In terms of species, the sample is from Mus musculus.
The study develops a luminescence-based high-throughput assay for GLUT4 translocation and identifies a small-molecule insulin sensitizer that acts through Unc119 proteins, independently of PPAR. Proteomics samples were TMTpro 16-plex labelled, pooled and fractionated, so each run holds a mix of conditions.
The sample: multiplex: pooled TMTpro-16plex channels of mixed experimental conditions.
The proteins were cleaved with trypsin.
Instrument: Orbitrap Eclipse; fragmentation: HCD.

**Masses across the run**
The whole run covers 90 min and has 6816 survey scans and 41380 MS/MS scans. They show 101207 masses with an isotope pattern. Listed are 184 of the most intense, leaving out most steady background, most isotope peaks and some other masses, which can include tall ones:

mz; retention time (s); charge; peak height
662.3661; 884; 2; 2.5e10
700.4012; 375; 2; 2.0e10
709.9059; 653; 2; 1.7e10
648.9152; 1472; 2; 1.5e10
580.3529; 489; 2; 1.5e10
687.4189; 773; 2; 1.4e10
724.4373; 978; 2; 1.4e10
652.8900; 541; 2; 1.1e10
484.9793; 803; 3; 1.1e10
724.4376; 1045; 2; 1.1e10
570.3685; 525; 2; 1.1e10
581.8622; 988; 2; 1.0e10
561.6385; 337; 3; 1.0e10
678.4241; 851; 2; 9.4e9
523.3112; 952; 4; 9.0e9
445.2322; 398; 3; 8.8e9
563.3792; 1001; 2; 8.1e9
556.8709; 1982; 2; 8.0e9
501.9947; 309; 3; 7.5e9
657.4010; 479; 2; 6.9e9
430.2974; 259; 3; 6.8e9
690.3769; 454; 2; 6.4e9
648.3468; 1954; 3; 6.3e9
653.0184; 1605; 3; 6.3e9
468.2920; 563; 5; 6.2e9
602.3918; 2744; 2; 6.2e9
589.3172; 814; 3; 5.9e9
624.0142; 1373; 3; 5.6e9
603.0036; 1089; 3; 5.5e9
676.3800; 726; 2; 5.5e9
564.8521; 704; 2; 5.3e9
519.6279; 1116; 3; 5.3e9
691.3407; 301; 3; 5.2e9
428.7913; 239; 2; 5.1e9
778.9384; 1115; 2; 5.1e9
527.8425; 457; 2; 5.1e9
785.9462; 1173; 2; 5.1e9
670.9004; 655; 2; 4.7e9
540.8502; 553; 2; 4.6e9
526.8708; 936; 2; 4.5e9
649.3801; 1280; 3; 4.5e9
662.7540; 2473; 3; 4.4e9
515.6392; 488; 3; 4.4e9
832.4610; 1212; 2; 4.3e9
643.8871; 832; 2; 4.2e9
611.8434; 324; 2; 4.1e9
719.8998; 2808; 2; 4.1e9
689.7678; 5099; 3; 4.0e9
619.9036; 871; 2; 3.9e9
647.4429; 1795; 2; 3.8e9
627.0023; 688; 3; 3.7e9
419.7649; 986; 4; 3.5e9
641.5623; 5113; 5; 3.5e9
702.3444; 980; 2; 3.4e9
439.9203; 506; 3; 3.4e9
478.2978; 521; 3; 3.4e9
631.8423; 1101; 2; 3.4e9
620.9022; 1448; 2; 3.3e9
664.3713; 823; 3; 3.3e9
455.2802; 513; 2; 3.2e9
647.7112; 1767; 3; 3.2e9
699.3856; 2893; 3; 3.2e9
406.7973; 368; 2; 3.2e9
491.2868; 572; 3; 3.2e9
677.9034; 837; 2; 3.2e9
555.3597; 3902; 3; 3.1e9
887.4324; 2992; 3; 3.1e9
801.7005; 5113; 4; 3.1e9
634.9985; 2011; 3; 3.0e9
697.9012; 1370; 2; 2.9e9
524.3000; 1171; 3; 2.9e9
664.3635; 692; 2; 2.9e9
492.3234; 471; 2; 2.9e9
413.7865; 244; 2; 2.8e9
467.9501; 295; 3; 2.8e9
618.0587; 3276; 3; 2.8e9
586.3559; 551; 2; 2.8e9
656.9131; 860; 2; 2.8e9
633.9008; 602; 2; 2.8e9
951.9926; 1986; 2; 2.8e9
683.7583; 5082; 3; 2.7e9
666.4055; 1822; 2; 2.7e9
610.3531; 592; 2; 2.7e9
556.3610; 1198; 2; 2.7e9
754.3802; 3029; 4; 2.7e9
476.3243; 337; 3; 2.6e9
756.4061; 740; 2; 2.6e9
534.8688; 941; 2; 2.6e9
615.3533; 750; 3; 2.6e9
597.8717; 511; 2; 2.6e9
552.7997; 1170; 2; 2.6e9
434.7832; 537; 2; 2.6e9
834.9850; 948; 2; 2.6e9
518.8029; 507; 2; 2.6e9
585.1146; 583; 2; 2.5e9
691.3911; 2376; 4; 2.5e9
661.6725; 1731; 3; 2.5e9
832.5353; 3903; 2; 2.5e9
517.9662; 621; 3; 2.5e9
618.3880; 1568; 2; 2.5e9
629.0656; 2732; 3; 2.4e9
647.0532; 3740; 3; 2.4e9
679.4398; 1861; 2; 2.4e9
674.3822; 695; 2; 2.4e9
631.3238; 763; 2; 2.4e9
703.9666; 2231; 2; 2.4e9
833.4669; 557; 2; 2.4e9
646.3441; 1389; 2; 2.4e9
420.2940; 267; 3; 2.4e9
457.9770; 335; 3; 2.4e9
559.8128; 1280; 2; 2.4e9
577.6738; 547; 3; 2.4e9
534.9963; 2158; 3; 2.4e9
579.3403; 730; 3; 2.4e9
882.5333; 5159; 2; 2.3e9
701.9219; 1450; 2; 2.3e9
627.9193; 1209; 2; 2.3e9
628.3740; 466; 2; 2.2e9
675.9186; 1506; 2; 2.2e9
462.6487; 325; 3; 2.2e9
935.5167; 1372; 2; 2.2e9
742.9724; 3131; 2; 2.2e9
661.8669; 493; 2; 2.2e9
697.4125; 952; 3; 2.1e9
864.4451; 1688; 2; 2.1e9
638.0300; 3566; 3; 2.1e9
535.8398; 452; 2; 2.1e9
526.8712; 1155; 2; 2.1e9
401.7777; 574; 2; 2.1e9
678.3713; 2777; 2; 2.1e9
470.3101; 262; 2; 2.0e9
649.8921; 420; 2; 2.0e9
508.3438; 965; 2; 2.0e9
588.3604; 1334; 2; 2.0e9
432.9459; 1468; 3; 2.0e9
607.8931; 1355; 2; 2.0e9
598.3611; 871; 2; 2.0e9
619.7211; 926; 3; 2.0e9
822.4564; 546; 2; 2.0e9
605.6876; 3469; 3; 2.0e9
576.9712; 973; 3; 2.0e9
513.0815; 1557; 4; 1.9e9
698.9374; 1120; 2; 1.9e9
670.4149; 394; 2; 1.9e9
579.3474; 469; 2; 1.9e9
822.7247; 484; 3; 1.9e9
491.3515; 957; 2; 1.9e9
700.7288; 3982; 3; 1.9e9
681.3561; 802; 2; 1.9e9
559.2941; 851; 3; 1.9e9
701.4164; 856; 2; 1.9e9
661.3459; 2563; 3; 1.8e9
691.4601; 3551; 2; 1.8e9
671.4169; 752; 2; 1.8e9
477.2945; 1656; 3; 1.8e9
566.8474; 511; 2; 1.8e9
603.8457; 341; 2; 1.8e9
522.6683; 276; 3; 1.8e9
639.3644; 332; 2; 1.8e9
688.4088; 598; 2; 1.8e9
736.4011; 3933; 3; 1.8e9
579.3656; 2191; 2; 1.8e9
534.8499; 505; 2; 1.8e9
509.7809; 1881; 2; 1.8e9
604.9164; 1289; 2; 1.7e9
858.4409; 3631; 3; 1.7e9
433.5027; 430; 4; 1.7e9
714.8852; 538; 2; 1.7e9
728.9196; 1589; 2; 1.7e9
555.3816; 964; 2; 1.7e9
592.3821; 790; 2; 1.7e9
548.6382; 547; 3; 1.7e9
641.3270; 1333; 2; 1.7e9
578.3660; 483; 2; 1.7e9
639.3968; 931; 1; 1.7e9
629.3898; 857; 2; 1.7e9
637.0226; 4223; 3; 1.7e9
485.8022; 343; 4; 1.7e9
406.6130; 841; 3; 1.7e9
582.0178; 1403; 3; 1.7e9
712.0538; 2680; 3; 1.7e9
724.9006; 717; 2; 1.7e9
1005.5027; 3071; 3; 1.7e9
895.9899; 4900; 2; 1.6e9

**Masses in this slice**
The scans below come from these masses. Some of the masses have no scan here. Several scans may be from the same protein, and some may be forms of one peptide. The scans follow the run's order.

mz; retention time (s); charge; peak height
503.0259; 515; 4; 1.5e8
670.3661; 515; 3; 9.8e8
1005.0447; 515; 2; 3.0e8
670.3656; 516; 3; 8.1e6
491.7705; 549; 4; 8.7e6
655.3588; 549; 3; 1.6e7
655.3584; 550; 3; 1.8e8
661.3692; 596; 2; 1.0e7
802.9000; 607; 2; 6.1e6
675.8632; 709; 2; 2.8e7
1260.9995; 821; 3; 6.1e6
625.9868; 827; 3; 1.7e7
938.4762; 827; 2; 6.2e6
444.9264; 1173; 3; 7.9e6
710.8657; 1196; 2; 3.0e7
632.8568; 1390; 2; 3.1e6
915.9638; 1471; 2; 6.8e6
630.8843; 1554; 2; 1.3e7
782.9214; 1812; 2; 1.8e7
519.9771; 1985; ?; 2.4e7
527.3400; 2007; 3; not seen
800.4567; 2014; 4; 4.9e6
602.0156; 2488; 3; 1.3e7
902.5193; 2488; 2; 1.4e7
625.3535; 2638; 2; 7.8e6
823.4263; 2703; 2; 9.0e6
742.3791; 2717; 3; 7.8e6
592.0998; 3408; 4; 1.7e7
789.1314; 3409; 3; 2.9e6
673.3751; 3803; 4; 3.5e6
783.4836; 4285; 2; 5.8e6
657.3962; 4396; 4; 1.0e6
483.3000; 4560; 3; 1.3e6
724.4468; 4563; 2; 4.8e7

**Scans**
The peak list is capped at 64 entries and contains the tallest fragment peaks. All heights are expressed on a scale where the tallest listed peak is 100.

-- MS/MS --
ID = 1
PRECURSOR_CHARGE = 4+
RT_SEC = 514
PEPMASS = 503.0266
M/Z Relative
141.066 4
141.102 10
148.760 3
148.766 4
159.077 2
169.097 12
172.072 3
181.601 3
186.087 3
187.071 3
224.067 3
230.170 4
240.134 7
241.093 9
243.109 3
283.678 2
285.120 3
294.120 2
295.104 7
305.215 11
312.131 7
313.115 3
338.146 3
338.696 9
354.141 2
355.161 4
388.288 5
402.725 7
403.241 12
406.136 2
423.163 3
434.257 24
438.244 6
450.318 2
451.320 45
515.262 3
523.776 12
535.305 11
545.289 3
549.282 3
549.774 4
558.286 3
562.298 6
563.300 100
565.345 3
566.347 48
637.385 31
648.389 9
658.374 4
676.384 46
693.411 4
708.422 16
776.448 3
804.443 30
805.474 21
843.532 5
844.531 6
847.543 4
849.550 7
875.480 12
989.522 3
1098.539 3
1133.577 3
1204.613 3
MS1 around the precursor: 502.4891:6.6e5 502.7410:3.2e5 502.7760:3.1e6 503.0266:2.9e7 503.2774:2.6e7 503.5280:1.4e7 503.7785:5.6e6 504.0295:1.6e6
Likeliest peptide: [+304.2071]-EELQANGSAPAADK[+304.2071] [99%]
Protein: Myristoylated alanine-rich C-kinase substrate (Marcks, P26645)
Fragment matches:
- 563.300: b2
- 566.347: y2
- 676.384: b3
- 451.320: y1
- 637.385: y3
- 804.443: b4
- 434.257: b1
- 805.474: y5
- 708.422: y4
- 875.480: b5
- 403.241: y5^2
- 169.097: int(AP)
- 535.305: a2
- 305.215: intact tag
- 141.102: int(AP-28)
- 648.389: a3
- 240.134: int(APA)
- 355.161: int(PAAD)
- 658.374: b3-18
- 141.066: int(SA-18)
- 172.072: int(NG)
- 545.289: b2-18
- 187.071: int(AD)
- 186.087: int(AN)
- 1133.577: b8
- 1204.613: b9
- 243.109: int(ANG)
- 989.522: b6
- 776.448: a4
- 283.678: y2^2
- 159.077: int(SA)

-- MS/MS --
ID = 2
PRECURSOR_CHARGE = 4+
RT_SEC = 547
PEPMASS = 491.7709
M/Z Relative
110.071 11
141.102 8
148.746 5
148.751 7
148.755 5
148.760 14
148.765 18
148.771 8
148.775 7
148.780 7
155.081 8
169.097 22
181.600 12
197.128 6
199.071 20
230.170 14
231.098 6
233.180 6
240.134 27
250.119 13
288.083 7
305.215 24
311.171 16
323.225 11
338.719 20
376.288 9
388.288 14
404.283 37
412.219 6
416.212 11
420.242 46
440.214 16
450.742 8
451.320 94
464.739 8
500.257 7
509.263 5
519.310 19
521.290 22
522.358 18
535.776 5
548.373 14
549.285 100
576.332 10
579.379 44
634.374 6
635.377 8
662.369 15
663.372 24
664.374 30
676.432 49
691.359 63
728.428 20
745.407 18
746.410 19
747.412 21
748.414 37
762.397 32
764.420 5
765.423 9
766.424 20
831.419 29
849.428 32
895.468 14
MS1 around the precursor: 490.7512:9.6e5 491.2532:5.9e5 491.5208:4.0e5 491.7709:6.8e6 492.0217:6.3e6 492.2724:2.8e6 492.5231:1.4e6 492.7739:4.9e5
Likeliest peptide: [+304.2071]-VN[+0.9840]GDASPAAAEPGAK[+304.2071] [99%]
Protein: Myristoylated alanine-rich C-kinase substrate (Marcks, P26645)
Fragment matches:
- 451.320: y1
- 691.359: b4
- 676.432: y4
- 579.379: y3
- 404.283: b1
- 849.428: b6
- 762.397: b5
- 831.419: b6-18
- 240.134: int(PAA)
- 305.215: intact tag
- 338.719: y4^2
- 519.310: b2
- 522.358: y2
- 311.171: int(PAAA)
- 440.214: int(PAAAE)
- 576.332: b3
- 376.288: a1
- 288.083: int(N[+0.9840]GD)

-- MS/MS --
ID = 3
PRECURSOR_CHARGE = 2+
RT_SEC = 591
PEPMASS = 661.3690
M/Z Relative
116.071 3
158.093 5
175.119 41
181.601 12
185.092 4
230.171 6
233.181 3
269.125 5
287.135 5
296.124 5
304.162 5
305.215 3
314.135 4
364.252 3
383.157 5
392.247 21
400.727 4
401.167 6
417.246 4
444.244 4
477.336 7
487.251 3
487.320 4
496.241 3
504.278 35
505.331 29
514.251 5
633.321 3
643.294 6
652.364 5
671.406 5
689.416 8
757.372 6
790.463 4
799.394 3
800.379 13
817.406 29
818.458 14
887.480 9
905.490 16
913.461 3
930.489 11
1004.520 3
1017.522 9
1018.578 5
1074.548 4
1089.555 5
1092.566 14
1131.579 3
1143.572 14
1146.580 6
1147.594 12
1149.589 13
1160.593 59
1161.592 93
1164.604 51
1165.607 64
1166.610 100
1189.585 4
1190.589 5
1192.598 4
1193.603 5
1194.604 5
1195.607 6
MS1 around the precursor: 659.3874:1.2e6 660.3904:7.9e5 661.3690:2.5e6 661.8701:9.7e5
Likeliest peptide: [+304.2071]-SLPSESLER [99%]
Protein: DENN domain-containing protein 4C (Dennd4c, A6H8H2)
Fragment matches:
- 175.119: y1
- 504.278: y4
- 817.406: y7
- 505.331: b2
- 392.247: b1
- 905.490: b6
- 818.458: b5
- 800.379: y7-17
- 930.489: y8
- 887.480: b6-18
- 689.416: b4
- 477.336: a2
- 401.167: int(PSES)
- 643.294: int(PSESLE)
- 514.251: int(PSESL)
- 287.135: y2-17
- 671.406: b4-18
- 296.124: int(PSE-18)
- 652.364: prec-18^2
- 304.162: y2
- 1018.578: b7
- 158.093: y1-17
- 417.246: y3
- 314.135: int(PSE)
- 487.320: b2-18
- 790.463: a5
- 305.215: intact tag
- 799.394: y7-18
- 633.321: y5
- 487.251: y4-17
- 913.461: y8-17
- 364.252: a1

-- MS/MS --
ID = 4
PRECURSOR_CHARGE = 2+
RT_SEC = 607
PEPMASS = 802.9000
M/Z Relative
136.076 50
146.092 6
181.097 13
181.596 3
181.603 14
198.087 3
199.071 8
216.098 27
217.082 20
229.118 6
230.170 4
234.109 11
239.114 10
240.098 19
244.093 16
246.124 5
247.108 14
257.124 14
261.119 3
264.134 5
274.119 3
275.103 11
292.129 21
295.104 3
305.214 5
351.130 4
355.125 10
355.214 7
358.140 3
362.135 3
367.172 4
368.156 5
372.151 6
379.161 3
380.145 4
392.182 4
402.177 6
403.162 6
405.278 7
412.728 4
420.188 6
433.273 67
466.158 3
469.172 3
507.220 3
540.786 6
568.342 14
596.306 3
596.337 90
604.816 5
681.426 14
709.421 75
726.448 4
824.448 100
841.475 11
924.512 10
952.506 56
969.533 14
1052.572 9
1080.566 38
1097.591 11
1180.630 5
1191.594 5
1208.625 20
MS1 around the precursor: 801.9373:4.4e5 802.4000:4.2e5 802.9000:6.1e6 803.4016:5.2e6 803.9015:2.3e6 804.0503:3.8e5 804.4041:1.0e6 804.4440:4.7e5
Likeliest peptide: [+304.2071]-QYLDQQQYQS [99%]
Protein: Cell division cycle protein 16 homolog (Cdc16, Q8R349)
Fragment matches:
- 824.448: b4
- 596.337: b2
- 709.421: b3
- 433.273: b1
- 952.506: b5
- 136.076: imm. Y
- 1080.566: b6
- 216.098: y2-18
- 292.129: int(QY)
- 217.082: y2-17
- 1208.625: b7
- 244.093: int(DQ)
- 681.426: a3
- 568.342: a2
- 257.124: int(QQ)
- 234.109: y2
- 924.512: a5
- 1052.572: a6
- 405.278: a1
- 420.188: int(QQY)
- 372.151: int(DQQ)
- 229.118: int(LD)
- 264.134: int(QY-28)
- 305.214: intact tag
- 1191.594: b7-17
- 1180.630: a7
- 392.182: int(YLD)
- 380.145: y3-17
- 507.220: y4-18
- 379.161: y3-18

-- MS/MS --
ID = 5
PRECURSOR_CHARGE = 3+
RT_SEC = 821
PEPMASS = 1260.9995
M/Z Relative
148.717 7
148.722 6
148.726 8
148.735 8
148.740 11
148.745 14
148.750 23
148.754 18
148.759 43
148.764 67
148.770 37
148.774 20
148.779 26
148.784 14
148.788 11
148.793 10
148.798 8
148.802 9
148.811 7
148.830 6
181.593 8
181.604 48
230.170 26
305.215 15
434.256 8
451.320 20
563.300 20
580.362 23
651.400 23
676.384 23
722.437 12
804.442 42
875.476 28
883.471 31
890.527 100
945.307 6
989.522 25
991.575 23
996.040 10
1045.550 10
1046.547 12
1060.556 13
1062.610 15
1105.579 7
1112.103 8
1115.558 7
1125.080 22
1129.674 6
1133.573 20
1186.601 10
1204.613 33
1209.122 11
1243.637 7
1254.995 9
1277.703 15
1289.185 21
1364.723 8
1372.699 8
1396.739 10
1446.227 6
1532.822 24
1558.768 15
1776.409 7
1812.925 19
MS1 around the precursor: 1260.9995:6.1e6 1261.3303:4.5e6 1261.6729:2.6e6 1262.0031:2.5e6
Relative to scan 1, the neutral mass is about 1771.90 Da heavier. Recurring here: scan 1's b2, b3, b4, b5, b6, b8, b9 and y1. Moved by the same mass, divided by the ion's charge: that scan's y5^2 to 1289.185 (y21^2 here).
Likeliest peptide: [+304.2071]-EELQANGSAPAADK[+304.2071]EEPASGSAATPAAAEK[+304.2071] [99%]
Protein: Myristoylated alanine-rich C-kinase substrate (Marcks, P26645)
Fragment matches:
- 890.527: y6
- 804.442: b4
- 1204.613: b9
- 875.476: b5
- 989.522: b6
- 1532.822: y14
- 580.362: y2
- 651.400: y3
- 676.384: b3
- 991.575: y7
- 1125.080: b16^2
- 1289.185: y21^2
- 1133.573: b8
- 451.320: y1
- 563.300: b2
- 305.215: intact tag
- 1062.610: y8
- 1558.768: b13
- 1277.703: y11
- 1060.556: b15^2
- 1046.547: b7
- 722.437: y4
- 1209.122: b18^2
- 996.040: b14^2
- 1186.601: b9-18
- 1396.739: y24^2
- 1254.995: prec-18^3
- 1112.103: y17^2
- 434.256: b1
- 1372.699: b11
- 1364.723: y12
- 1105.579: a8
- 1243.637: b19-18^2
- 1115.558: b8-18
- 1446.227: b24^2

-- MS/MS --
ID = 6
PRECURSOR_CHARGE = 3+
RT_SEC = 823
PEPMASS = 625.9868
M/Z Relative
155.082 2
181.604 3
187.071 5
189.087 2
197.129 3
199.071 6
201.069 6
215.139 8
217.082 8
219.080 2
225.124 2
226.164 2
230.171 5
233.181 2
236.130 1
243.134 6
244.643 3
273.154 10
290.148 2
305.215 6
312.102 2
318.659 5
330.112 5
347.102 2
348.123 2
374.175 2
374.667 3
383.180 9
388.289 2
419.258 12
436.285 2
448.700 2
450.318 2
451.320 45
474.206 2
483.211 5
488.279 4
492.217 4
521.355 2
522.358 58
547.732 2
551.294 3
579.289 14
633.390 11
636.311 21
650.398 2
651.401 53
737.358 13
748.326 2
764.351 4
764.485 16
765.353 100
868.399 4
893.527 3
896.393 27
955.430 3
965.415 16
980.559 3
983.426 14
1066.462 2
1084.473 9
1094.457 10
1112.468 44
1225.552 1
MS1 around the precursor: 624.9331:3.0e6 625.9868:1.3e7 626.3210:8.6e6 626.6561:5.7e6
Likeliest peptide: [+304.2071]-NC[+57.0215]GEMSEIEAK[+304.2071] [99%]
Protein: Talin-2 (Tln2, Q71LX4)
Fragment matches:
- 765.353: b4
- 522.358: y2
- 651.401: y3
- 451.320: y1
- 1112.468: b7
- 896.393: b5
- 636.311: b3
- 965.415: b6-18
- 764.485: y4
- 579.289: b2
- 983.426: b6
- 737.358: a4
- 419.258: b1
- 633.390: y3-18
- 1094.457: b7-18
- 1084.473: a7
- 217.082: int(SE)
- 215.139: int(EI-28)
- 201.069: int(MS-18)
- 243.134: int(EI)
- 305.215: intact tag
- 199.071: int(SE-18)
- 330.112: int(EMS-18)
- 187.071: int(GE)
- 868.399: a5
- 893.527: y5
- 980.559: y6
- 955.430: a6
- 551.294: a2
- 219.080: int(MS)
- 348.123: int(EMS)
- 347.102: int(C[+57.0215]GE)
- 226.164: y1^2
- 189.087: int(SE-28)
- 748.326: b4-17
- 225.124: int(EI-18)
- 1225.552: b8

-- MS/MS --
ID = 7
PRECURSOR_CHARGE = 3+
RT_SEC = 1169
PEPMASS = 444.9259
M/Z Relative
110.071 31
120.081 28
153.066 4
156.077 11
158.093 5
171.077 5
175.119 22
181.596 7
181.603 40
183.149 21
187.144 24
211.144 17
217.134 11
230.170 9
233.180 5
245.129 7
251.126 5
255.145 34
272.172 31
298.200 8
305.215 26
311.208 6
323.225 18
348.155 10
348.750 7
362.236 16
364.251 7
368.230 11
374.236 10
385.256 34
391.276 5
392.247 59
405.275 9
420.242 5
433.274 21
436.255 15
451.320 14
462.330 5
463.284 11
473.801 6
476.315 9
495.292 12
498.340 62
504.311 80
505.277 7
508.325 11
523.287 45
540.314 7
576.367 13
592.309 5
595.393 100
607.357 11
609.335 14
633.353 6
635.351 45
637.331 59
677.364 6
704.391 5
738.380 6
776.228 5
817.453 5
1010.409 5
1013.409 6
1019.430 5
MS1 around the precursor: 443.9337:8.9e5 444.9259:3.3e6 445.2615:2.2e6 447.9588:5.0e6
Likeliest peptide: [+304.2071]-SMNTPILPR [99%]
Protein: Neutral cholesterol ester hydrolase 1 (Nceh1, Q8BLF1)
Fragment matches:
- 595.393: y5
- 498.340: y4
- 392.247: b1
- 637.331: b3
- 523.287: b2
- 385.256: y3
- 255.145: y2-17
- 272.172: y2
- 305.215: intact tag
- 175.119: y1
- 183.149: int(PI-28)
- 211.144: int(PI)
- 609.335: a3
- 495.292: a2
- 368.230: y3-17
- 298.200: y5^2
- 505.277: b2-18
- 364.251: a1
- 738.380: b4
- 158.093: y1-17

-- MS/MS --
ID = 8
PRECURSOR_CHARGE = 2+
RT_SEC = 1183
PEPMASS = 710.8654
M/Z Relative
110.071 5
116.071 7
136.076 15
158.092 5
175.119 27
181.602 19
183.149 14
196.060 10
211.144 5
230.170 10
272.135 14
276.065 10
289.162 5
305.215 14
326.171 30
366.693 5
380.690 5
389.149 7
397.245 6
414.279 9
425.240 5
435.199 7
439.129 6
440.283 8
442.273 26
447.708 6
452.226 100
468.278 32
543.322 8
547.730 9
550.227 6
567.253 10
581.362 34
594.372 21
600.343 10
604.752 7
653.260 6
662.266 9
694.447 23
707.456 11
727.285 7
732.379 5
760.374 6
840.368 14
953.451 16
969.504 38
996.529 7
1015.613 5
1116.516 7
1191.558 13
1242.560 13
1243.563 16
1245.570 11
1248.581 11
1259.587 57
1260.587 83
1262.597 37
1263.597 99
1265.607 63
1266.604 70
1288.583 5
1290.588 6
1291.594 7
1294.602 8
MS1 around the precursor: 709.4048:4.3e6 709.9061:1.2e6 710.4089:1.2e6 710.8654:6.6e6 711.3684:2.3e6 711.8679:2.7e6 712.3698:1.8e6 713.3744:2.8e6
Likeliest peptide: [+304.2071]-YLLC[+57.0215]DYNR [99%]
Protein: F-actin-capping protein subunit beta (Capzb, P47757)
Fragment matches:
- 452.226: y3
- 969.504: b5
- 581.362: b2
- 468.278: b1
- 175.119: y1
- 694.447: b3
- 953.451: y7
- 136.076: imm. Y
- 272.135: y2-17
- 305.215: intact tag
- 840.368: y6
- 567.253: y4
- 440.283: a1
- 435.199: y3-17
- 727.285: y5
- 389.149: int(LC[+57.0215]D)
- 550.227: y4-17
- 439.129: int(C[+57.0215]DY)
- 158.092: y1-17
- 289.162: y2

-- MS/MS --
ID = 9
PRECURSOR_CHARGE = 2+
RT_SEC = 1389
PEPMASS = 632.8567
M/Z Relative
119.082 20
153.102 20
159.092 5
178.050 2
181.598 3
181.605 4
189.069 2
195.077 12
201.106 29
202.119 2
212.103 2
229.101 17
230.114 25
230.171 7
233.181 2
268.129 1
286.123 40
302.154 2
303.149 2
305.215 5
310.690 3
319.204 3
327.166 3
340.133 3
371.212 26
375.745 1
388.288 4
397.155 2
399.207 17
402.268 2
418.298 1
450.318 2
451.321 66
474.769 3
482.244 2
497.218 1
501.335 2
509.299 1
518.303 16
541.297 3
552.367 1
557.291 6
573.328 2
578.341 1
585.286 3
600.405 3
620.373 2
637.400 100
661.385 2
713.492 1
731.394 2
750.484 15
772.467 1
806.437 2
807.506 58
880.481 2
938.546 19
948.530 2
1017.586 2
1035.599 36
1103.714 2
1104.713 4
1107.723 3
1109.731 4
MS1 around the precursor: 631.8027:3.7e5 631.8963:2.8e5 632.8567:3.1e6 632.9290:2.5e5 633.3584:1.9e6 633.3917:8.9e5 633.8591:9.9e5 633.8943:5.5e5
Likeliest peptide: TQPMGLWK[+304.2071] [99%]
Protein: Alpha-methylacyl-CoA racemase (Amacr, O09174)
Fragment matches:
- 637.400: y2
- 451.321: y1
- 807.506: y4
- 286.123: int(PMG)
- 1035.599: y6
- 201.106: int(PM-28)
- 230.114: b2
- 938.546: y5
- 229.101: int(PM)
- 399.207: int(PMGL)
- 518.303: y6^2
- 750.484: y3
- 159.092: imm. W
- 305.215: intact tag
- 327.166: b3
- 585.286: int(PMGLW)
- 302.154: int(MGL)
- 202.119: a2
- 620.373: y2-17
- 189.069: int(MG)
- 212.103: b2-18
- 497.218: b5-18

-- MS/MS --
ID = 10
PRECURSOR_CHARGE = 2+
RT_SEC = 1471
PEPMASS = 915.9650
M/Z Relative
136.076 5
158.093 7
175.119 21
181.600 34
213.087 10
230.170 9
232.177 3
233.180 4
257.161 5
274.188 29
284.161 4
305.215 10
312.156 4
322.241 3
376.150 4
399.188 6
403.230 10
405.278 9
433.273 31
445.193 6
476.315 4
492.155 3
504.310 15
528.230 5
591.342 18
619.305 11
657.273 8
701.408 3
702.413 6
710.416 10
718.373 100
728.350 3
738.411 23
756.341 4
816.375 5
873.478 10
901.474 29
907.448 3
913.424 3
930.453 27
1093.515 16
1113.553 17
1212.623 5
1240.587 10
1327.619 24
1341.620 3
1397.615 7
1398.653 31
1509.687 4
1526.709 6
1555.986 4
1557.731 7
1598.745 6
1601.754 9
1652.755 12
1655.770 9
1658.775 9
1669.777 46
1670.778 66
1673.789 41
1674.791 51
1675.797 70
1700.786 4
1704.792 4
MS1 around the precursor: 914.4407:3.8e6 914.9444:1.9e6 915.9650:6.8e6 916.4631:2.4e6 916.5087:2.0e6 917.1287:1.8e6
Likeliest peptide: [+304.2071]-QASFYPDVSEEVR [99%]
Protein: Talin-2 (Tln2, Q71LX4)
Fragment matches:
- 718.373: y6
- 433.273: b1
- 1398.653: y12
- 901.474: b5
- 274.188: y2
- 930.453: y8
- 1327.619: y11
- 738.411: b4
- 175.119: y1
- 591.342: b3
- 1113.553: b7
- 1093.515: y9
- 504.310: b2
- 619.305: y5
- 710.416: a4
- 403.230: y3
- 213.087: int(PD)
- 305.215: intact tag
- 1240.587: y10
- 873.478: a5
- 405.278: a1
- 657.273: int(PDVSEE)
- 1557.731: b11
- 158.093: y1-17
- 399.188: int(PDVS)
- 445.193: int(VSEE)
- 528.230: int(PDVSE)
- 816.375: y7-17
- 1212.623: b8
- 136.076: imm. Y
- 257.161: y2-17
- 312.156: int(PDV)
- 476.315: a2
- 376.150: int(YPD)
- 907.448: prec-17^2
- 913.424: y8-17

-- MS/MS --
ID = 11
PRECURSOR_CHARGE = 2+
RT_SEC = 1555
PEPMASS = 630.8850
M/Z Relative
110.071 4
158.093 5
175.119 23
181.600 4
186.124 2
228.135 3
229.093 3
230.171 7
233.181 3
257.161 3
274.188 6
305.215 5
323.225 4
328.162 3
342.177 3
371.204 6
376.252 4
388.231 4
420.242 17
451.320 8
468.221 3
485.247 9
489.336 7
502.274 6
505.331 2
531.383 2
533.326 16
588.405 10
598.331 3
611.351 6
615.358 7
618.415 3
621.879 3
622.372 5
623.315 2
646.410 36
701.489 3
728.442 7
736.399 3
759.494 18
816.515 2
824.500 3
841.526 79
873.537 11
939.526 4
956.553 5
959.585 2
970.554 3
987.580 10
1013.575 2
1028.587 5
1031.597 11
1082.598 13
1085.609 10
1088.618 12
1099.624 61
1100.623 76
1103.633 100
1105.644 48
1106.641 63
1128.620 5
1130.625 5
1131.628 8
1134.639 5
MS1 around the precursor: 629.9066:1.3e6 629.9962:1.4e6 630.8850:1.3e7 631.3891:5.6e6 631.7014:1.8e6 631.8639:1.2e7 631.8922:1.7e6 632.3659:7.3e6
Likeliest peptide: [+304.2071]-DLLLNNVR [99%]
Protein: ATP-dependent (S)-NAD(P)H-hydrate dehydratase (Naxd, Q9CZ42)
Fragment matches:
- 841.526: y7
- 646.410: b3
- 175.119: y1
- 759.494: b4
- 420.242: b1
- 533.326: b2
- 873.537: b5
- 987.580: b6
- 485.247: y4-17
- 728.442: y6
- 615.358: y5
- 371.204: y3-17
- 502.274: y4
- 274.188: y2
- 622.372: prec-17^2
- 158.093: y1-17
- 305.215: intact tag
- 388.231: y3
- 342.177: int(LNN)
- 257.161: y2-17
- 970.554: b6-17
- 824.500: y7-17
- 598.331: y5-17
- 618.415: a3
- 621.879: prec-18^2
- 328.162: int(NNV)
- 959.585: a6
- 505.331: a2

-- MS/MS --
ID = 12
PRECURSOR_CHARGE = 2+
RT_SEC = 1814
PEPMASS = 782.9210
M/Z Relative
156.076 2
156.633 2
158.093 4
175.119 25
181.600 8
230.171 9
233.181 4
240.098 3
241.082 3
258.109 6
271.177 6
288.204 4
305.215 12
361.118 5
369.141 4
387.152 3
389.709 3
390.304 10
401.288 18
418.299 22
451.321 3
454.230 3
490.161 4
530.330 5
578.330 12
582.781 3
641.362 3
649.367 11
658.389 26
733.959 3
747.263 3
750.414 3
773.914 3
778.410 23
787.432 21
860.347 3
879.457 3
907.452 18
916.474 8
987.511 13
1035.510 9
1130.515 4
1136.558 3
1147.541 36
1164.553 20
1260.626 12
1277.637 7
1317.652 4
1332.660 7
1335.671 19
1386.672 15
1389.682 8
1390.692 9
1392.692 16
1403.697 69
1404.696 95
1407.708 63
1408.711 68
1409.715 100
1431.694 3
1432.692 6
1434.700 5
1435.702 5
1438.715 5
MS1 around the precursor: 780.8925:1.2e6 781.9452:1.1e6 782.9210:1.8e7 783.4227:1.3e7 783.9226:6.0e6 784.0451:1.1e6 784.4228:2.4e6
Likeliest peptide: [+304.2071]-LC[+57.0215]AEEQELLR [99%]
Protein: Cell division cycle protein 16 homolog (Cdc16, Q8R349)
Fragment matches:
- 1147.541: y9
- 658.389: y5
- 175.119: y1
- 778.410: b4
- 418.299: b1
- 787.432: y6
- 1164.553: b7
- 401.288: y3
- 907.452: b5
- 987.511: y8
- 578.330: b2
- 305.215: intact tag
- 649.367: b3
- 390.304: a1
- 1035.510: b6
- 916.474: y7
- 1277.637: b8
- 271.177: y2-17
- 361.118: int(C[+57.0215]AE)
- 530.330: y4
- 288.204: y2
- 158.093: y1-17
- 369.141: int(EEQ-18)
- 490.161: int(C[+57.0215]AEE)
- 1130.515: y9-17
- 773.914: prec-18^2
- 879.457: a5
- 387.152: int(EEQ)
- 641.362: y5-17
- 750.414: a4
- 1136.558: a7

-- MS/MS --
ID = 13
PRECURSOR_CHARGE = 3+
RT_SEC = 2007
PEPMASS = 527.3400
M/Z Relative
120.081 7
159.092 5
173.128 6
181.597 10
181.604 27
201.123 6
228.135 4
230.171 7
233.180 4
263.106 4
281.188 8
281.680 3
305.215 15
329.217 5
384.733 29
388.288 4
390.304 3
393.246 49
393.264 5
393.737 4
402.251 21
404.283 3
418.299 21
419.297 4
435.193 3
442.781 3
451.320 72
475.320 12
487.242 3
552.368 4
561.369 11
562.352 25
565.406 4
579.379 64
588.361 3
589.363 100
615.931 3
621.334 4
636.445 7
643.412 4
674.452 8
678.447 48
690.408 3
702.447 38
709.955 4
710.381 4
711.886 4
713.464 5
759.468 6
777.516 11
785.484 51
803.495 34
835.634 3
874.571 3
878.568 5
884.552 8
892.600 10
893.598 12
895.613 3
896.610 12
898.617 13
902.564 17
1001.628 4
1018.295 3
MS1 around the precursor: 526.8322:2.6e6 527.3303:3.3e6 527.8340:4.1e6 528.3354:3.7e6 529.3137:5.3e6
Likeliest peptide: [+304.2071]-LGNITVVQK[+304.2071] [99%]
Protein: ATP-dependent (S)-NAD(P)H-hydrate dehydratase (Naxd, Q9CZ42)
Fragment matches:
- 589.363: b3
- 451.320: y1
- 579.379: y2
- 785.484: b5-18
- 678.447: y3
- 702.447: b4
- 803.495: b5
- 562.352: y2-17
- 418.299: b1
- 902.564: b6
- 305.215: intact tag
- 475.320: b2
- 561.369: a3
- 777.516: y4
- 674.452: a4
- 884.552: b6-18
- 173.128: int(TV-28)
- 201.123: int(TV)
- 878.568: y5
- 228.135: int(NI)
- 1001.628: b7
- 281.680: y2-17^2
- 390.304: a1
- 874.571: a6

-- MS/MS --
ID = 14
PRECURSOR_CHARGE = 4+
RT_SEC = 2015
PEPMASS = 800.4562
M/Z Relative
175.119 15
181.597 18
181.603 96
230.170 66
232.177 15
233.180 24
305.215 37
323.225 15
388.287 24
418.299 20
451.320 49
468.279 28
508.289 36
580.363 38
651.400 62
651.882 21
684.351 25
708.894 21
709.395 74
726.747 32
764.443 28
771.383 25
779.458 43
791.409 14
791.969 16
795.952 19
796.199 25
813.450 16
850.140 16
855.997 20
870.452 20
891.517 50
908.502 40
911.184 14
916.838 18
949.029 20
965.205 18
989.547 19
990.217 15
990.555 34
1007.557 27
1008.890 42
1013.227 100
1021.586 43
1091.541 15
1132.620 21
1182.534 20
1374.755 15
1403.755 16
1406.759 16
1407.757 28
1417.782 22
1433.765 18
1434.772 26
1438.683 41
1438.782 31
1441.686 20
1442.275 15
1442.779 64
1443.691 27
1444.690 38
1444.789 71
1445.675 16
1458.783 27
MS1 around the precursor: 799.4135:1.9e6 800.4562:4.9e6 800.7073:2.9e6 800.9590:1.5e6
Likeliest peptide: [+304.2071]-YSESVK[+304.2071]DAQEK[+304.2071]LEQAEK[+304.2071] [99%]
Protein: Tropomyosin beta chain (Tpm2, P58774)
Fragment matches:
- 709.395: b7^2
- 651.400: y3
- 891.517: y10^2
- 451.320: y1
- 1021.586: y6
- 779.458: y4
- 908.502: y5
- 580.363: y2
- 305.215: intact tag
- 726.747: b11^3
- 468.279: b1
- 764.443: b12^3
- 771.383: b4
- 796.199: prec-17^4
- 684.351: b3
- 1417.782: b7
- 651.882: b6^2
- 949.029: y11^2
- 870.452: b5
- 855.997: y9^2
- 795.952: prec-18^4
- 916.838: b16^3
- 791.969: y8^2
- 850.140: b14^3
- 1374.755: b16^2
- 911.184: y16^3

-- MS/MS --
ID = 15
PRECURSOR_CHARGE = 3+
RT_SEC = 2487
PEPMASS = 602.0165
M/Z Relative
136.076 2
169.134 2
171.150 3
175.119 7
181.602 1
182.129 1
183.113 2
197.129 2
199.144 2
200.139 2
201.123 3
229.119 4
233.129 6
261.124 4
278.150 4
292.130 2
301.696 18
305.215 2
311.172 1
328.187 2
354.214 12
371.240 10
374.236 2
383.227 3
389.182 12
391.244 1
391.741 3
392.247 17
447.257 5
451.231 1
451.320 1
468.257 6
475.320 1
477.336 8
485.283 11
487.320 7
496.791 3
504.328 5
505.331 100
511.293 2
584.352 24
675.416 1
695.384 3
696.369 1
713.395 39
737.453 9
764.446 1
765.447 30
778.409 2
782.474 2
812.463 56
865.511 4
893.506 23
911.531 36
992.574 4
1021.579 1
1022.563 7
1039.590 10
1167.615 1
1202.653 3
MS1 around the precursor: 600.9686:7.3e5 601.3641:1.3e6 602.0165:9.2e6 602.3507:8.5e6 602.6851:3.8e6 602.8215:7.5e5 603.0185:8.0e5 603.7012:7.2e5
Likeliest peptide: [+304.2071]-SLPYQVVEVNPVR [99%]
Protein: Prostaglandin E synthase 2 (Ptges2, Q8BWM0)
Fragment matches:
- 505.331: b2
- 812.463: y7
- 713.395: y6
- 911.531: y8
- 765.447: b4
- 584.352: y5
- 893.506: b5
- 392.247: b1
- 389.182: int(PYQ)
- 354.214: y3-17
- 485.283: y4
- 371.240: y3
- 1039.590: y9
- 737.453: a4
- 477.336: a2
- 487.320: b2-18
- 1022.563: y9-17
- 175.119: y1
- 233.129: int(PY-28)
- 468.257: y4-17
- 261.124: int(PY)
- 992.574: b6
- 229.119: int(VE)
- 865.511: a5
- 695.384: y6-18
- 1202.653: y10
- 201.123: int(VE-28)
- 171.150: int(VV-28)
- 328.187: int(VVE)
- 305.215: intact tag
- 199.144: int(VV)
- 136.076: imm. Y
- 197.129: int(PV)
- 292.130: int(YQ)
- 169.134: int(PV-28)
- 511.293: y9-18^2
- 311.172: int(VNP)
- 1021.579: y9-18
- 696.369: y6-17

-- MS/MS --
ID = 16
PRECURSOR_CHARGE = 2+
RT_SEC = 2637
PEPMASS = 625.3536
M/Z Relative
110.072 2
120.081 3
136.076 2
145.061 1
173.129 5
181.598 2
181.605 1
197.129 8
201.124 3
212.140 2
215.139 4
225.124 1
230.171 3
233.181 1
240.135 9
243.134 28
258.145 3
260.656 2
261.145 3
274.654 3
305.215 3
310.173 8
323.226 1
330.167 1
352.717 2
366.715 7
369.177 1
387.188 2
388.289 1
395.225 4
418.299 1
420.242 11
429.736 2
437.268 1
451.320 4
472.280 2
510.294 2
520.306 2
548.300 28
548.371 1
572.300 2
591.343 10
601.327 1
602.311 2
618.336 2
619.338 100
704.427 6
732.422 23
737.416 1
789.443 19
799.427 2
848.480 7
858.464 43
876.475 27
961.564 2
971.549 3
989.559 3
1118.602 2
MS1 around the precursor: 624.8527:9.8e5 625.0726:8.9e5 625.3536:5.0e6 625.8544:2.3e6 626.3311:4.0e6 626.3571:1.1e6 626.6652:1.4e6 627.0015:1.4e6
Likeliest peptide: [+304.2071]-DQAIGSLEL [99%]
Protein: Cap-specific mRNA (nucleoside-2'-O-)-methyltransferase 2 (Cmtr2, Q8BWQ4)
Fragment matches:
- 619.338: b3
- 858.464: b6-18
- 243.134: y2-18
- 548.300: b2
- 876.475: b6
- 732.422: b4
- 789.443: b5
- 420.242: b1
- 591.343: a3
- 240.135: int(IGS-18)
- 848.480: a6
- 704.427: a4
- 173.129: int(SL-28)
- 971.549: b7-18
- 305.215: intact tag
- 989.559: b7
- 201.124: int(SL)
- 258.145: int(IGS)
- 261.145: y2
- 520.306: a2
- 961.564: a7
- 1118.602: b8
- 602.311: b3-17
- 387.188: int(GSLE)
- 601.327: b3-18
- 330.167: int(SLE)
- 145.061: int(GS)

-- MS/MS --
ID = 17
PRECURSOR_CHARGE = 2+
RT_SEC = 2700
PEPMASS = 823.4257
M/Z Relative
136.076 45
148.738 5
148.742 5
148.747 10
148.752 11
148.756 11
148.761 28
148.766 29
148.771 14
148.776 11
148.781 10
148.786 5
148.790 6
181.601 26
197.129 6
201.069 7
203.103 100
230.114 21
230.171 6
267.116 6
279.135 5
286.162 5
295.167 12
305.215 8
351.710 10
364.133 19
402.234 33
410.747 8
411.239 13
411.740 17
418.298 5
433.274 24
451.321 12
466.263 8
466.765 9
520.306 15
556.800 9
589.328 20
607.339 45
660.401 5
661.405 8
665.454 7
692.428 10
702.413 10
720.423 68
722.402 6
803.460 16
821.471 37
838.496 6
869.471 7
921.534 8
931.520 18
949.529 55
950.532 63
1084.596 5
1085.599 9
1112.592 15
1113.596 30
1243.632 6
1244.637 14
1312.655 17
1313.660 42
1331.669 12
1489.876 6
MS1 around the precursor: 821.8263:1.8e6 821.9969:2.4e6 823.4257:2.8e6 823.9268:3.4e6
Likeliest peptide: [+304.2071]-QSSLTQYMSIPS [99%]
Protein: Translation initiation factor eIF2B subunit delta (Eif2b4, Q61749)
Fragment matches:
- 203.103: y2
- 720.423: b4
- 950.532: b6 13C
- 949.529: b6
- 136.076: imm. Y
- 607.339: b3
- 821.471: b5
- 433.274: b1
- 230.114: int(TQ)
- 589.328: b3-18
- 931.520: b6-18
- 1312.655: b9-18
- 803.460: b5-18
- 520.306: b2
- 1112.592: b7
- 692.428: a4
- 702.413: b4-18
- 921.534: a6
- 305.215: intact tag
- 1243.632: b8
- 1084.596: a7

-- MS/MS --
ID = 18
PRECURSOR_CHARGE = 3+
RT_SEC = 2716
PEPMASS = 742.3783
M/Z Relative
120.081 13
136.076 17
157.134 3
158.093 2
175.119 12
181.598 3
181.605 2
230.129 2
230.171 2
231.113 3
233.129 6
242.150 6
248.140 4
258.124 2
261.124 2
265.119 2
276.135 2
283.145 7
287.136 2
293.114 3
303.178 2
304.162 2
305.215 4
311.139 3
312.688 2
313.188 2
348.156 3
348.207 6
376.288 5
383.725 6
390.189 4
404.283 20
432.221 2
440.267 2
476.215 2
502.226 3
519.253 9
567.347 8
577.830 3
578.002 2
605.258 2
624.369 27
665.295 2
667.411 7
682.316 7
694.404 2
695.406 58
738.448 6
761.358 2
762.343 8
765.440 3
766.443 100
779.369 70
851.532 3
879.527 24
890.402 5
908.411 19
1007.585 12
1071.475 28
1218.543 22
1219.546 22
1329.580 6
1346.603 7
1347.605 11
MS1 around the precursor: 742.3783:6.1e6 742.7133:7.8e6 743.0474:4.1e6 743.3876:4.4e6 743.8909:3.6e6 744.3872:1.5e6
Likeliest peptide: [+304.2071]-VYGAAIQFYEPYSQER [99%]
Protein: DENN domain-containing protein 4C (Dennd4c, A6H8H2)
Fragment matches:
- 766.443: b5
- 779.369: y6
- 695.406: b4
- 1071.475: y8
- 624.369: b3
- 879.527: b6
- 1219.546: y9 13C
- 1218.543: y9
- 404.283: b1
- 908.411: y7
- 136.076: imm. Y
- 120.081: imm. F
- 175.119: y1
- 1007.585: b7
- 1347.605: y10 13C
- 519.253: y4
- 567.347: b2
- 762.343: y6-17
- 682.316: y5
- 667.411: a4
- 283.145: int(FY-28)
- 1346.603: y10
- 1329.580: y10-17
- 738.448: a5
- 233.129: int(PY-28)
- 242.150: int(IQ)
- 890.402: y7-18
- 376.288: a1
- 305.215: intact tag
- 390.189: y6^2
- 248.140: int(QF-28)
- 293.114: int(YE)
- 851.532: a6
- 502.226: y4-17
- 311.139: int(FY)
- 348.156: int(PYS)
- 276.135: int(QF)
- 605.258: int(PYSQE)
- 261.124: int(PY)
- 287.136: y2-17
- 304.162: y2
- 476.215: int(PYSQ)
- 265.119: int(YE-28)
- 313.188: int(AIQ)
- 761.358: y6-18
- 158.093: y1-17
- 432.221: y3
- 665.295: y5-17

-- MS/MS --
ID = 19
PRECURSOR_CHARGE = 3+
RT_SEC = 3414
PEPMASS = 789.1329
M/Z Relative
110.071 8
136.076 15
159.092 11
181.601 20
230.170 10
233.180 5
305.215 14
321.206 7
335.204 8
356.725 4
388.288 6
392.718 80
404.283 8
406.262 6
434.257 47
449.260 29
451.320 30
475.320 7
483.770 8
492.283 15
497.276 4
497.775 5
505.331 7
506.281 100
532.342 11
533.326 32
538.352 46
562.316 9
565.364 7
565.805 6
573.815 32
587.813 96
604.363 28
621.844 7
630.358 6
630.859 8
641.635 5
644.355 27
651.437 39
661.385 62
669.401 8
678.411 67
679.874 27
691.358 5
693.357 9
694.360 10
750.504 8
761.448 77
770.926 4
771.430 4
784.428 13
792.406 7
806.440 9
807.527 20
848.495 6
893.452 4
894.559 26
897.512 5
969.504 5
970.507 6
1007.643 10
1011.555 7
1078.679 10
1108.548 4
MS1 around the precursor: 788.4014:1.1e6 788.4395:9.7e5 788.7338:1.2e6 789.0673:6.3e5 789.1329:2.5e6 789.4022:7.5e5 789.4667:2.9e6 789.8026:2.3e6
Likeliest peptide: [+304.2071]-VAGHDINYLALSGVLSK[+304.2071] [99%]
Protein: Alpha-methylacyl-CoA racemase (Amacr, O09174)
Fragment matches:
- 506.281: b7^2
- 587.813: b8^2
- 392.718: b5^2
- 538.352: y2
- 651.437: y3
- 451.320: y1
- 449.260: b6^2
- 644.355: b9^2
- 679.874: b10^2
- 894.559: y6
- 807.527: y5
- 136.076: imm. Y
- 305.215: intact tag
- 784.428: b5
- 532.342: b3
- 1078.679: y8
- 1007.643: y7
- 335.204: b4^2
- 669.401: b4
- 110.071: imm. H
- 750.504: y4
- 404.283: b1
- 1011.555: b7
- 475.320: b2
- 897.512: b6
- 497.775: b7-18^2 13C
- 771.430: b12-18^2 13C
- 497.276: b7-18^2
- 770.926: b12-18^2
Probable co-eluting peptide: [+304.2071]-EQMIYWTDVTTQGSMIR (3+), giving b2 562.316, y6 691.358, b3 693.357, y7 792.406, b4 806.440, y8 893.452, b5 969.504

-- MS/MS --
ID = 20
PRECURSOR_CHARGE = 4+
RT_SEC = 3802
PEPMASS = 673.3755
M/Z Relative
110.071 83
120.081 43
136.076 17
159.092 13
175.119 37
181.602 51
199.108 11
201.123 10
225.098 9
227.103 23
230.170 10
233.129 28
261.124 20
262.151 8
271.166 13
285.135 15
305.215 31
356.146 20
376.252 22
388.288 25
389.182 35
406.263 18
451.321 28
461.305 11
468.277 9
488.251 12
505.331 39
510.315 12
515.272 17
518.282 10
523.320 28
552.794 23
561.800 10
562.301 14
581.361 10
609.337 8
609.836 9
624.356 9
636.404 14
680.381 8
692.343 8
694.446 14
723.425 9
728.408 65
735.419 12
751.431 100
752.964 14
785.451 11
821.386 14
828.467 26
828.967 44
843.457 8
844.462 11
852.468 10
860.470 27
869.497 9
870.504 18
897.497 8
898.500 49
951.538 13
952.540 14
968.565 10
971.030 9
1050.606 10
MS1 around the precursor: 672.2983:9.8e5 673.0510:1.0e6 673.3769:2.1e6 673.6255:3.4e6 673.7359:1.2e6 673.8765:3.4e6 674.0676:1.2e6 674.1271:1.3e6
Likeliest peptide: [+304.2071]-AFLDFHSLPYQVVEVNPVRR [99%]
Protein: Prostaglandin E synthase 2 (Ptges2, Q8BWM0)
Fragment matches:
- 751.431: b4
- 110.071: imm. H
- 728.408: y12^2
- 898.500: b5
- 828.967: y14^2 13C
- 120.081: imm. F
- 175.119: y1
- 389.182: int(PYQ)
- 305.215: intact tag
- 523.320: b2
- 233.129: int(PY-28)
- 828.467: y14^2
- 552.794: b7-18^2
- 376.252: b1
- 261.124: int(PY)
- 870.504: a5
- 136.076: imm. Y
- 285.135: int(FH)
- 562.301: b7^2 13C
- 952.540: y8-17 13C
- 636.404: b3
- 951.538: y8-17
- 510.315: y4-17
- 488.251: int(PYQV)
- 518.282: b6^2
- 561.800: b7^2
- 968.565: y8
- 1050.606: y9-17
- 201.123: int(SL)
- 852.468: y7-17
- 624.356: y5-17
- 225.098: int(HS)
- 869.497: y7
- 609.836: b8-18^2 13C
- 723.425: y6-17
- 609.337: b8-18^2
- 897.497: prec^3

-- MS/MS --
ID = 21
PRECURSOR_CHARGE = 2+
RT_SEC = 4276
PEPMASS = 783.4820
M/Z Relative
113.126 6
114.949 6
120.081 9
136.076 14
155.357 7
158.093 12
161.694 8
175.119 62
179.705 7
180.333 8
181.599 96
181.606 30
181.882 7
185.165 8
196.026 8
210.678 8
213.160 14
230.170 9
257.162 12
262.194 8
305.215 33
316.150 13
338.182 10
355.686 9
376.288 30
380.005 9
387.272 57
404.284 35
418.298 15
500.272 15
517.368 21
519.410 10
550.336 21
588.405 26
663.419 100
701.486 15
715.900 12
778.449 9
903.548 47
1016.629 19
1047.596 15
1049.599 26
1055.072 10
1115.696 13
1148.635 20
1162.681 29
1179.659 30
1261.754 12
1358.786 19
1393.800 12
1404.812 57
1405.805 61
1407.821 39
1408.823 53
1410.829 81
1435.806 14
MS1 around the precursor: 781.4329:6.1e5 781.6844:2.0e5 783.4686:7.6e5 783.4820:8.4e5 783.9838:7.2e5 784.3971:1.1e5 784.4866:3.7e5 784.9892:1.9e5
Likeliest peptide: [+304.2071]-VLAISDLVIYR [99%]
Protein: Zinc finger FYVE domain-containing protein 1 (Zfyve1, Q810J8)
Fragment matches:
- 663.419: y5
- 175.119: y1
- 903.548: b6
- 404.284: b1
- 305.215: intact tag
- 376.288: a1
- 1162.681: y10
- 588.405: b3
- 1049.599: y9
- 517.368: b2
- 550.336: y4
- 1016.629: b7
- 701.486: b4
- 136.076: imm. Y
- 316.150: int(ISD)
- 1115.696: b8
- 158.093: y1-17
- 338.182: y2
- 778.449: y6

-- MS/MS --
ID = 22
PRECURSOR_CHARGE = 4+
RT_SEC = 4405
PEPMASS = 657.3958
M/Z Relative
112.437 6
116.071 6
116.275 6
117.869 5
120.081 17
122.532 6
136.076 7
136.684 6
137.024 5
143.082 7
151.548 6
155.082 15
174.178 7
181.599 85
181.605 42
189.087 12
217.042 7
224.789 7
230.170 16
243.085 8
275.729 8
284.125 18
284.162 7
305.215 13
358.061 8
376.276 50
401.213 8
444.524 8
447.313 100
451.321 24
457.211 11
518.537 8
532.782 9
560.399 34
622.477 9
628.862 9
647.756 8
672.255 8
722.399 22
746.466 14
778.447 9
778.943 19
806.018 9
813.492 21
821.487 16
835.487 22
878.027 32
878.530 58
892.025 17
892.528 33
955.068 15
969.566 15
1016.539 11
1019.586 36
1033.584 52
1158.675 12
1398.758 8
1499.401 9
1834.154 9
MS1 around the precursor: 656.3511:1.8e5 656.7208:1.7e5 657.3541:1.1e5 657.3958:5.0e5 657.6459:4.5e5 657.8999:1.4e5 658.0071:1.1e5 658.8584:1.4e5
Likeliest peptide: no reliable match

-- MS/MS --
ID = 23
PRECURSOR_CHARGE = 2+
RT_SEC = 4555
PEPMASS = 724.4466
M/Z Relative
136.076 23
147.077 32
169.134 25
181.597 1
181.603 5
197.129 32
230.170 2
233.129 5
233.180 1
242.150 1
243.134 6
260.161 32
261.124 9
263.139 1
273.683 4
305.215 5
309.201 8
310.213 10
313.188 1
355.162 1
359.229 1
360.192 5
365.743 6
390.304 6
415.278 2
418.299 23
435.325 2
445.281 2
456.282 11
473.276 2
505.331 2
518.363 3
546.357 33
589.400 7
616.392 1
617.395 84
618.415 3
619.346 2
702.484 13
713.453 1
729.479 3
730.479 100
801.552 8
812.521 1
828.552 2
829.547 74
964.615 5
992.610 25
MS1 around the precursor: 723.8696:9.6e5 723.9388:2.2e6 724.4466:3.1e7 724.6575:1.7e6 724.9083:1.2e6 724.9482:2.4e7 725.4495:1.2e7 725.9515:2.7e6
Likeliest peptide: [+304.2071]-LQALVYPVLQ [99%]
Protein: Neutral cholesterol ester hydrolase 1 (Nceh1, Q8BLF1)
Fragment matches:
- 730.479: b4
- 617.395: b3
- 829.547: b5
- 546.357: b2
- 260.161: y2
- 147.077: y1
- 197.129: int(PV)
- 169.134: int(PV-28)
- 992.610: b6
- 418.299: b1
- 136.076: imm. Y
- 702.484: a4
- 456.282: y4
- 310.213: int(PVL)
- 261.124: int(YP)
- 801.552: a5
- 589.400: a3
- 390.304: a1
- 243.134: y2-17
- 305.215: intact tag
- 964.615: a6
- 360.192: int(VYP)
- 233.129: int(YP-28)
- 518.363: a2
- 619.346: y5
- 473.276: int(LVYP)
- 263.139: int(VY)
- 713.453: b4-17
- 313.188: int(QAL)
- 359.229: y3
- 242.150: y2-18
- 812.521: b5-17

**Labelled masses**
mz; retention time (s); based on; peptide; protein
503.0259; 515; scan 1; [+304.2071]-EELQANGSAPAADK[+304.2071]; Marcks
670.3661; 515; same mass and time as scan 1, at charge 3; [+304.2071]-EELQANGSAPAADK[+304.2071]; Marcks
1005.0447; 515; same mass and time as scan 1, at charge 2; [+304.2071]-EELQANGSAPAADK[+304.2071]; Marcks
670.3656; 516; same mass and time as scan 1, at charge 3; [+304.2071]-EELQANGSAPAADK[+304.2071]; Marcks
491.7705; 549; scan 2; [+304.2071]-VN[+0.9840]GDASPAAAEPGAK[+304.2071]; Marcks
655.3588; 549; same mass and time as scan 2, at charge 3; [+304.2071]-VN[+0.9840]GDASPAAAEPGAK[+304.2071]; Marcks
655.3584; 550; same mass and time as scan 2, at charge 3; [+304.2071]-VN[+0.9840]GDASPAAAEPGAK[+304.2071]; Marcks
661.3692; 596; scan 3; [+304.2071]-SLPSESLER; Dennd4c
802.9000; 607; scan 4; [+304.2071]-QYLDQQQYQS; Cdc16
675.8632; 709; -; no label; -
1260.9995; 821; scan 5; [+304.2071]-EELQANGSAPAADK[+304.2071]EEPASGSAATPAAAEK[+304.2071]; Marcks
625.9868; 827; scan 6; [+304.2071]-NC[+57.0215]GEMSEIEAK[+304.2071]; Tln2
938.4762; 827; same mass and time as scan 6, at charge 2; [+304.2071]-NC[+57.0215]GEMSEIEAK[+304.2071]; Tln2
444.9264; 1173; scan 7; [+304.2071]-SMNTPILPR; Nceh1
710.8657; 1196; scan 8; [+304.2071]-YLLC[+57.0215]DYNR; Capzb
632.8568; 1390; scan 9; TQPMGLWK[+304.2071]; Amacr
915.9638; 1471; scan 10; [+304.2071]-QASFYPDVSEEVR; Tln2
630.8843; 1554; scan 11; [+304.2071]-DLLLNNVR; Naxd
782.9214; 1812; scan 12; [+304.2071]-LC[+57.0215]AEEQELLR; Cdc16
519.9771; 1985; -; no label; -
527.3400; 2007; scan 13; [+304.2071]-LGNITVVQK[+304.2071]; Naxd
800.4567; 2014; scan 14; [+304.2071]-YSESVK[+304.2071]DAQEK[+304.2071]LEQAEK[+304.2071]; Tpm2
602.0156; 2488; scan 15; [+304.2071]-SLPYQVVEVNPVR; Ptges2
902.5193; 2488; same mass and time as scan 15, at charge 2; [+304.2071]-SLPYQVVEVNPVR; Ptges2
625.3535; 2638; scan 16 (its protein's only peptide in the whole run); [+304.2071]-DQAIGSLEL; Cmtr2 (rests on one peptide)
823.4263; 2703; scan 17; [+304.2071]-QSSLTQYMSIPS; Eif2b4
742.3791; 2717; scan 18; [+304.2071]-VYGAAIQFYEPYSQER; Dennd4c
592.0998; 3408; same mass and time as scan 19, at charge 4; [+304.2071]-VAGHDINYLALSGVLSK[+304.2071]; Amacr
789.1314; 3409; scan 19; [+304.2071]-VAGHDINYLALSGVLSK[+304.2071]; Amacr
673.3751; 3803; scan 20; [+304.2071]-AFLDFHSLPYQVVEVNPVRR; Ptges2
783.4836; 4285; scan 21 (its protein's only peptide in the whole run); [+304.2071]-VLAISDLVIYR; Zfyve1 (rests on one peptide)
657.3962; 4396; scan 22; no label; -
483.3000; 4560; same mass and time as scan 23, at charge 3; [+304.2071]-LQALVYPVLQ; Nceh1
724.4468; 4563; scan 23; [+304.2071]-LQALVYPVLQ; Nceh1

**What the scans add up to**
- Scans 1, 2 and 5: 3 peptides of Myristoylated alanine-rich C-kinase substrate (Marcks, P26645). These scans cover residues 41-85 of its 309 residues.
- Scans 3 and 18: 2 peptides of DENN domain-containing protein 4C (Dennd4c, A6H8H2). These scans cover residues 267-282 and 1874-1882 of its 1906 residues.
- Scans 4 and 12: 2 peptides of Cell division cycle protein 16 homolog (Cdc16, Q8R349). These scans cover residues 12-21 and 193-202 of its 620 residues.
- Scans 6 and 10: 2 peptides of Talin-2 (Tln2, Q71LX4). These scans cover residues 288-298 and 2133-2145 of its 2375 residues.
- Scans 7 and 23: 2 peptides of Neutral cholesterol ester hydrolase 1 (Nceh1, Q8BLF1). These scans cover residues 216-225 and 237-245 of its 408 residues.
- Scans 9 and 19: 2 peptides of Alpha-methylacyl-CoA racemase (Amacr, O09174). These scans cover residues 118-134 and 197-204 of its 381 residues.
- Scans 11 and 13: 2 peptides of ATP-dependent (S)-NAD(P)H-hydrate dehydratase (Naxd, Q9CZ42). These scans cover residues 154-161 and 234-242 of its 343 residues.
- Scans 15 and 20: 2 peptides of Prostaglandin E synthase 2 (Ptges2, Q8BWM0). These scans cover residues 117-136 of its 384 residues.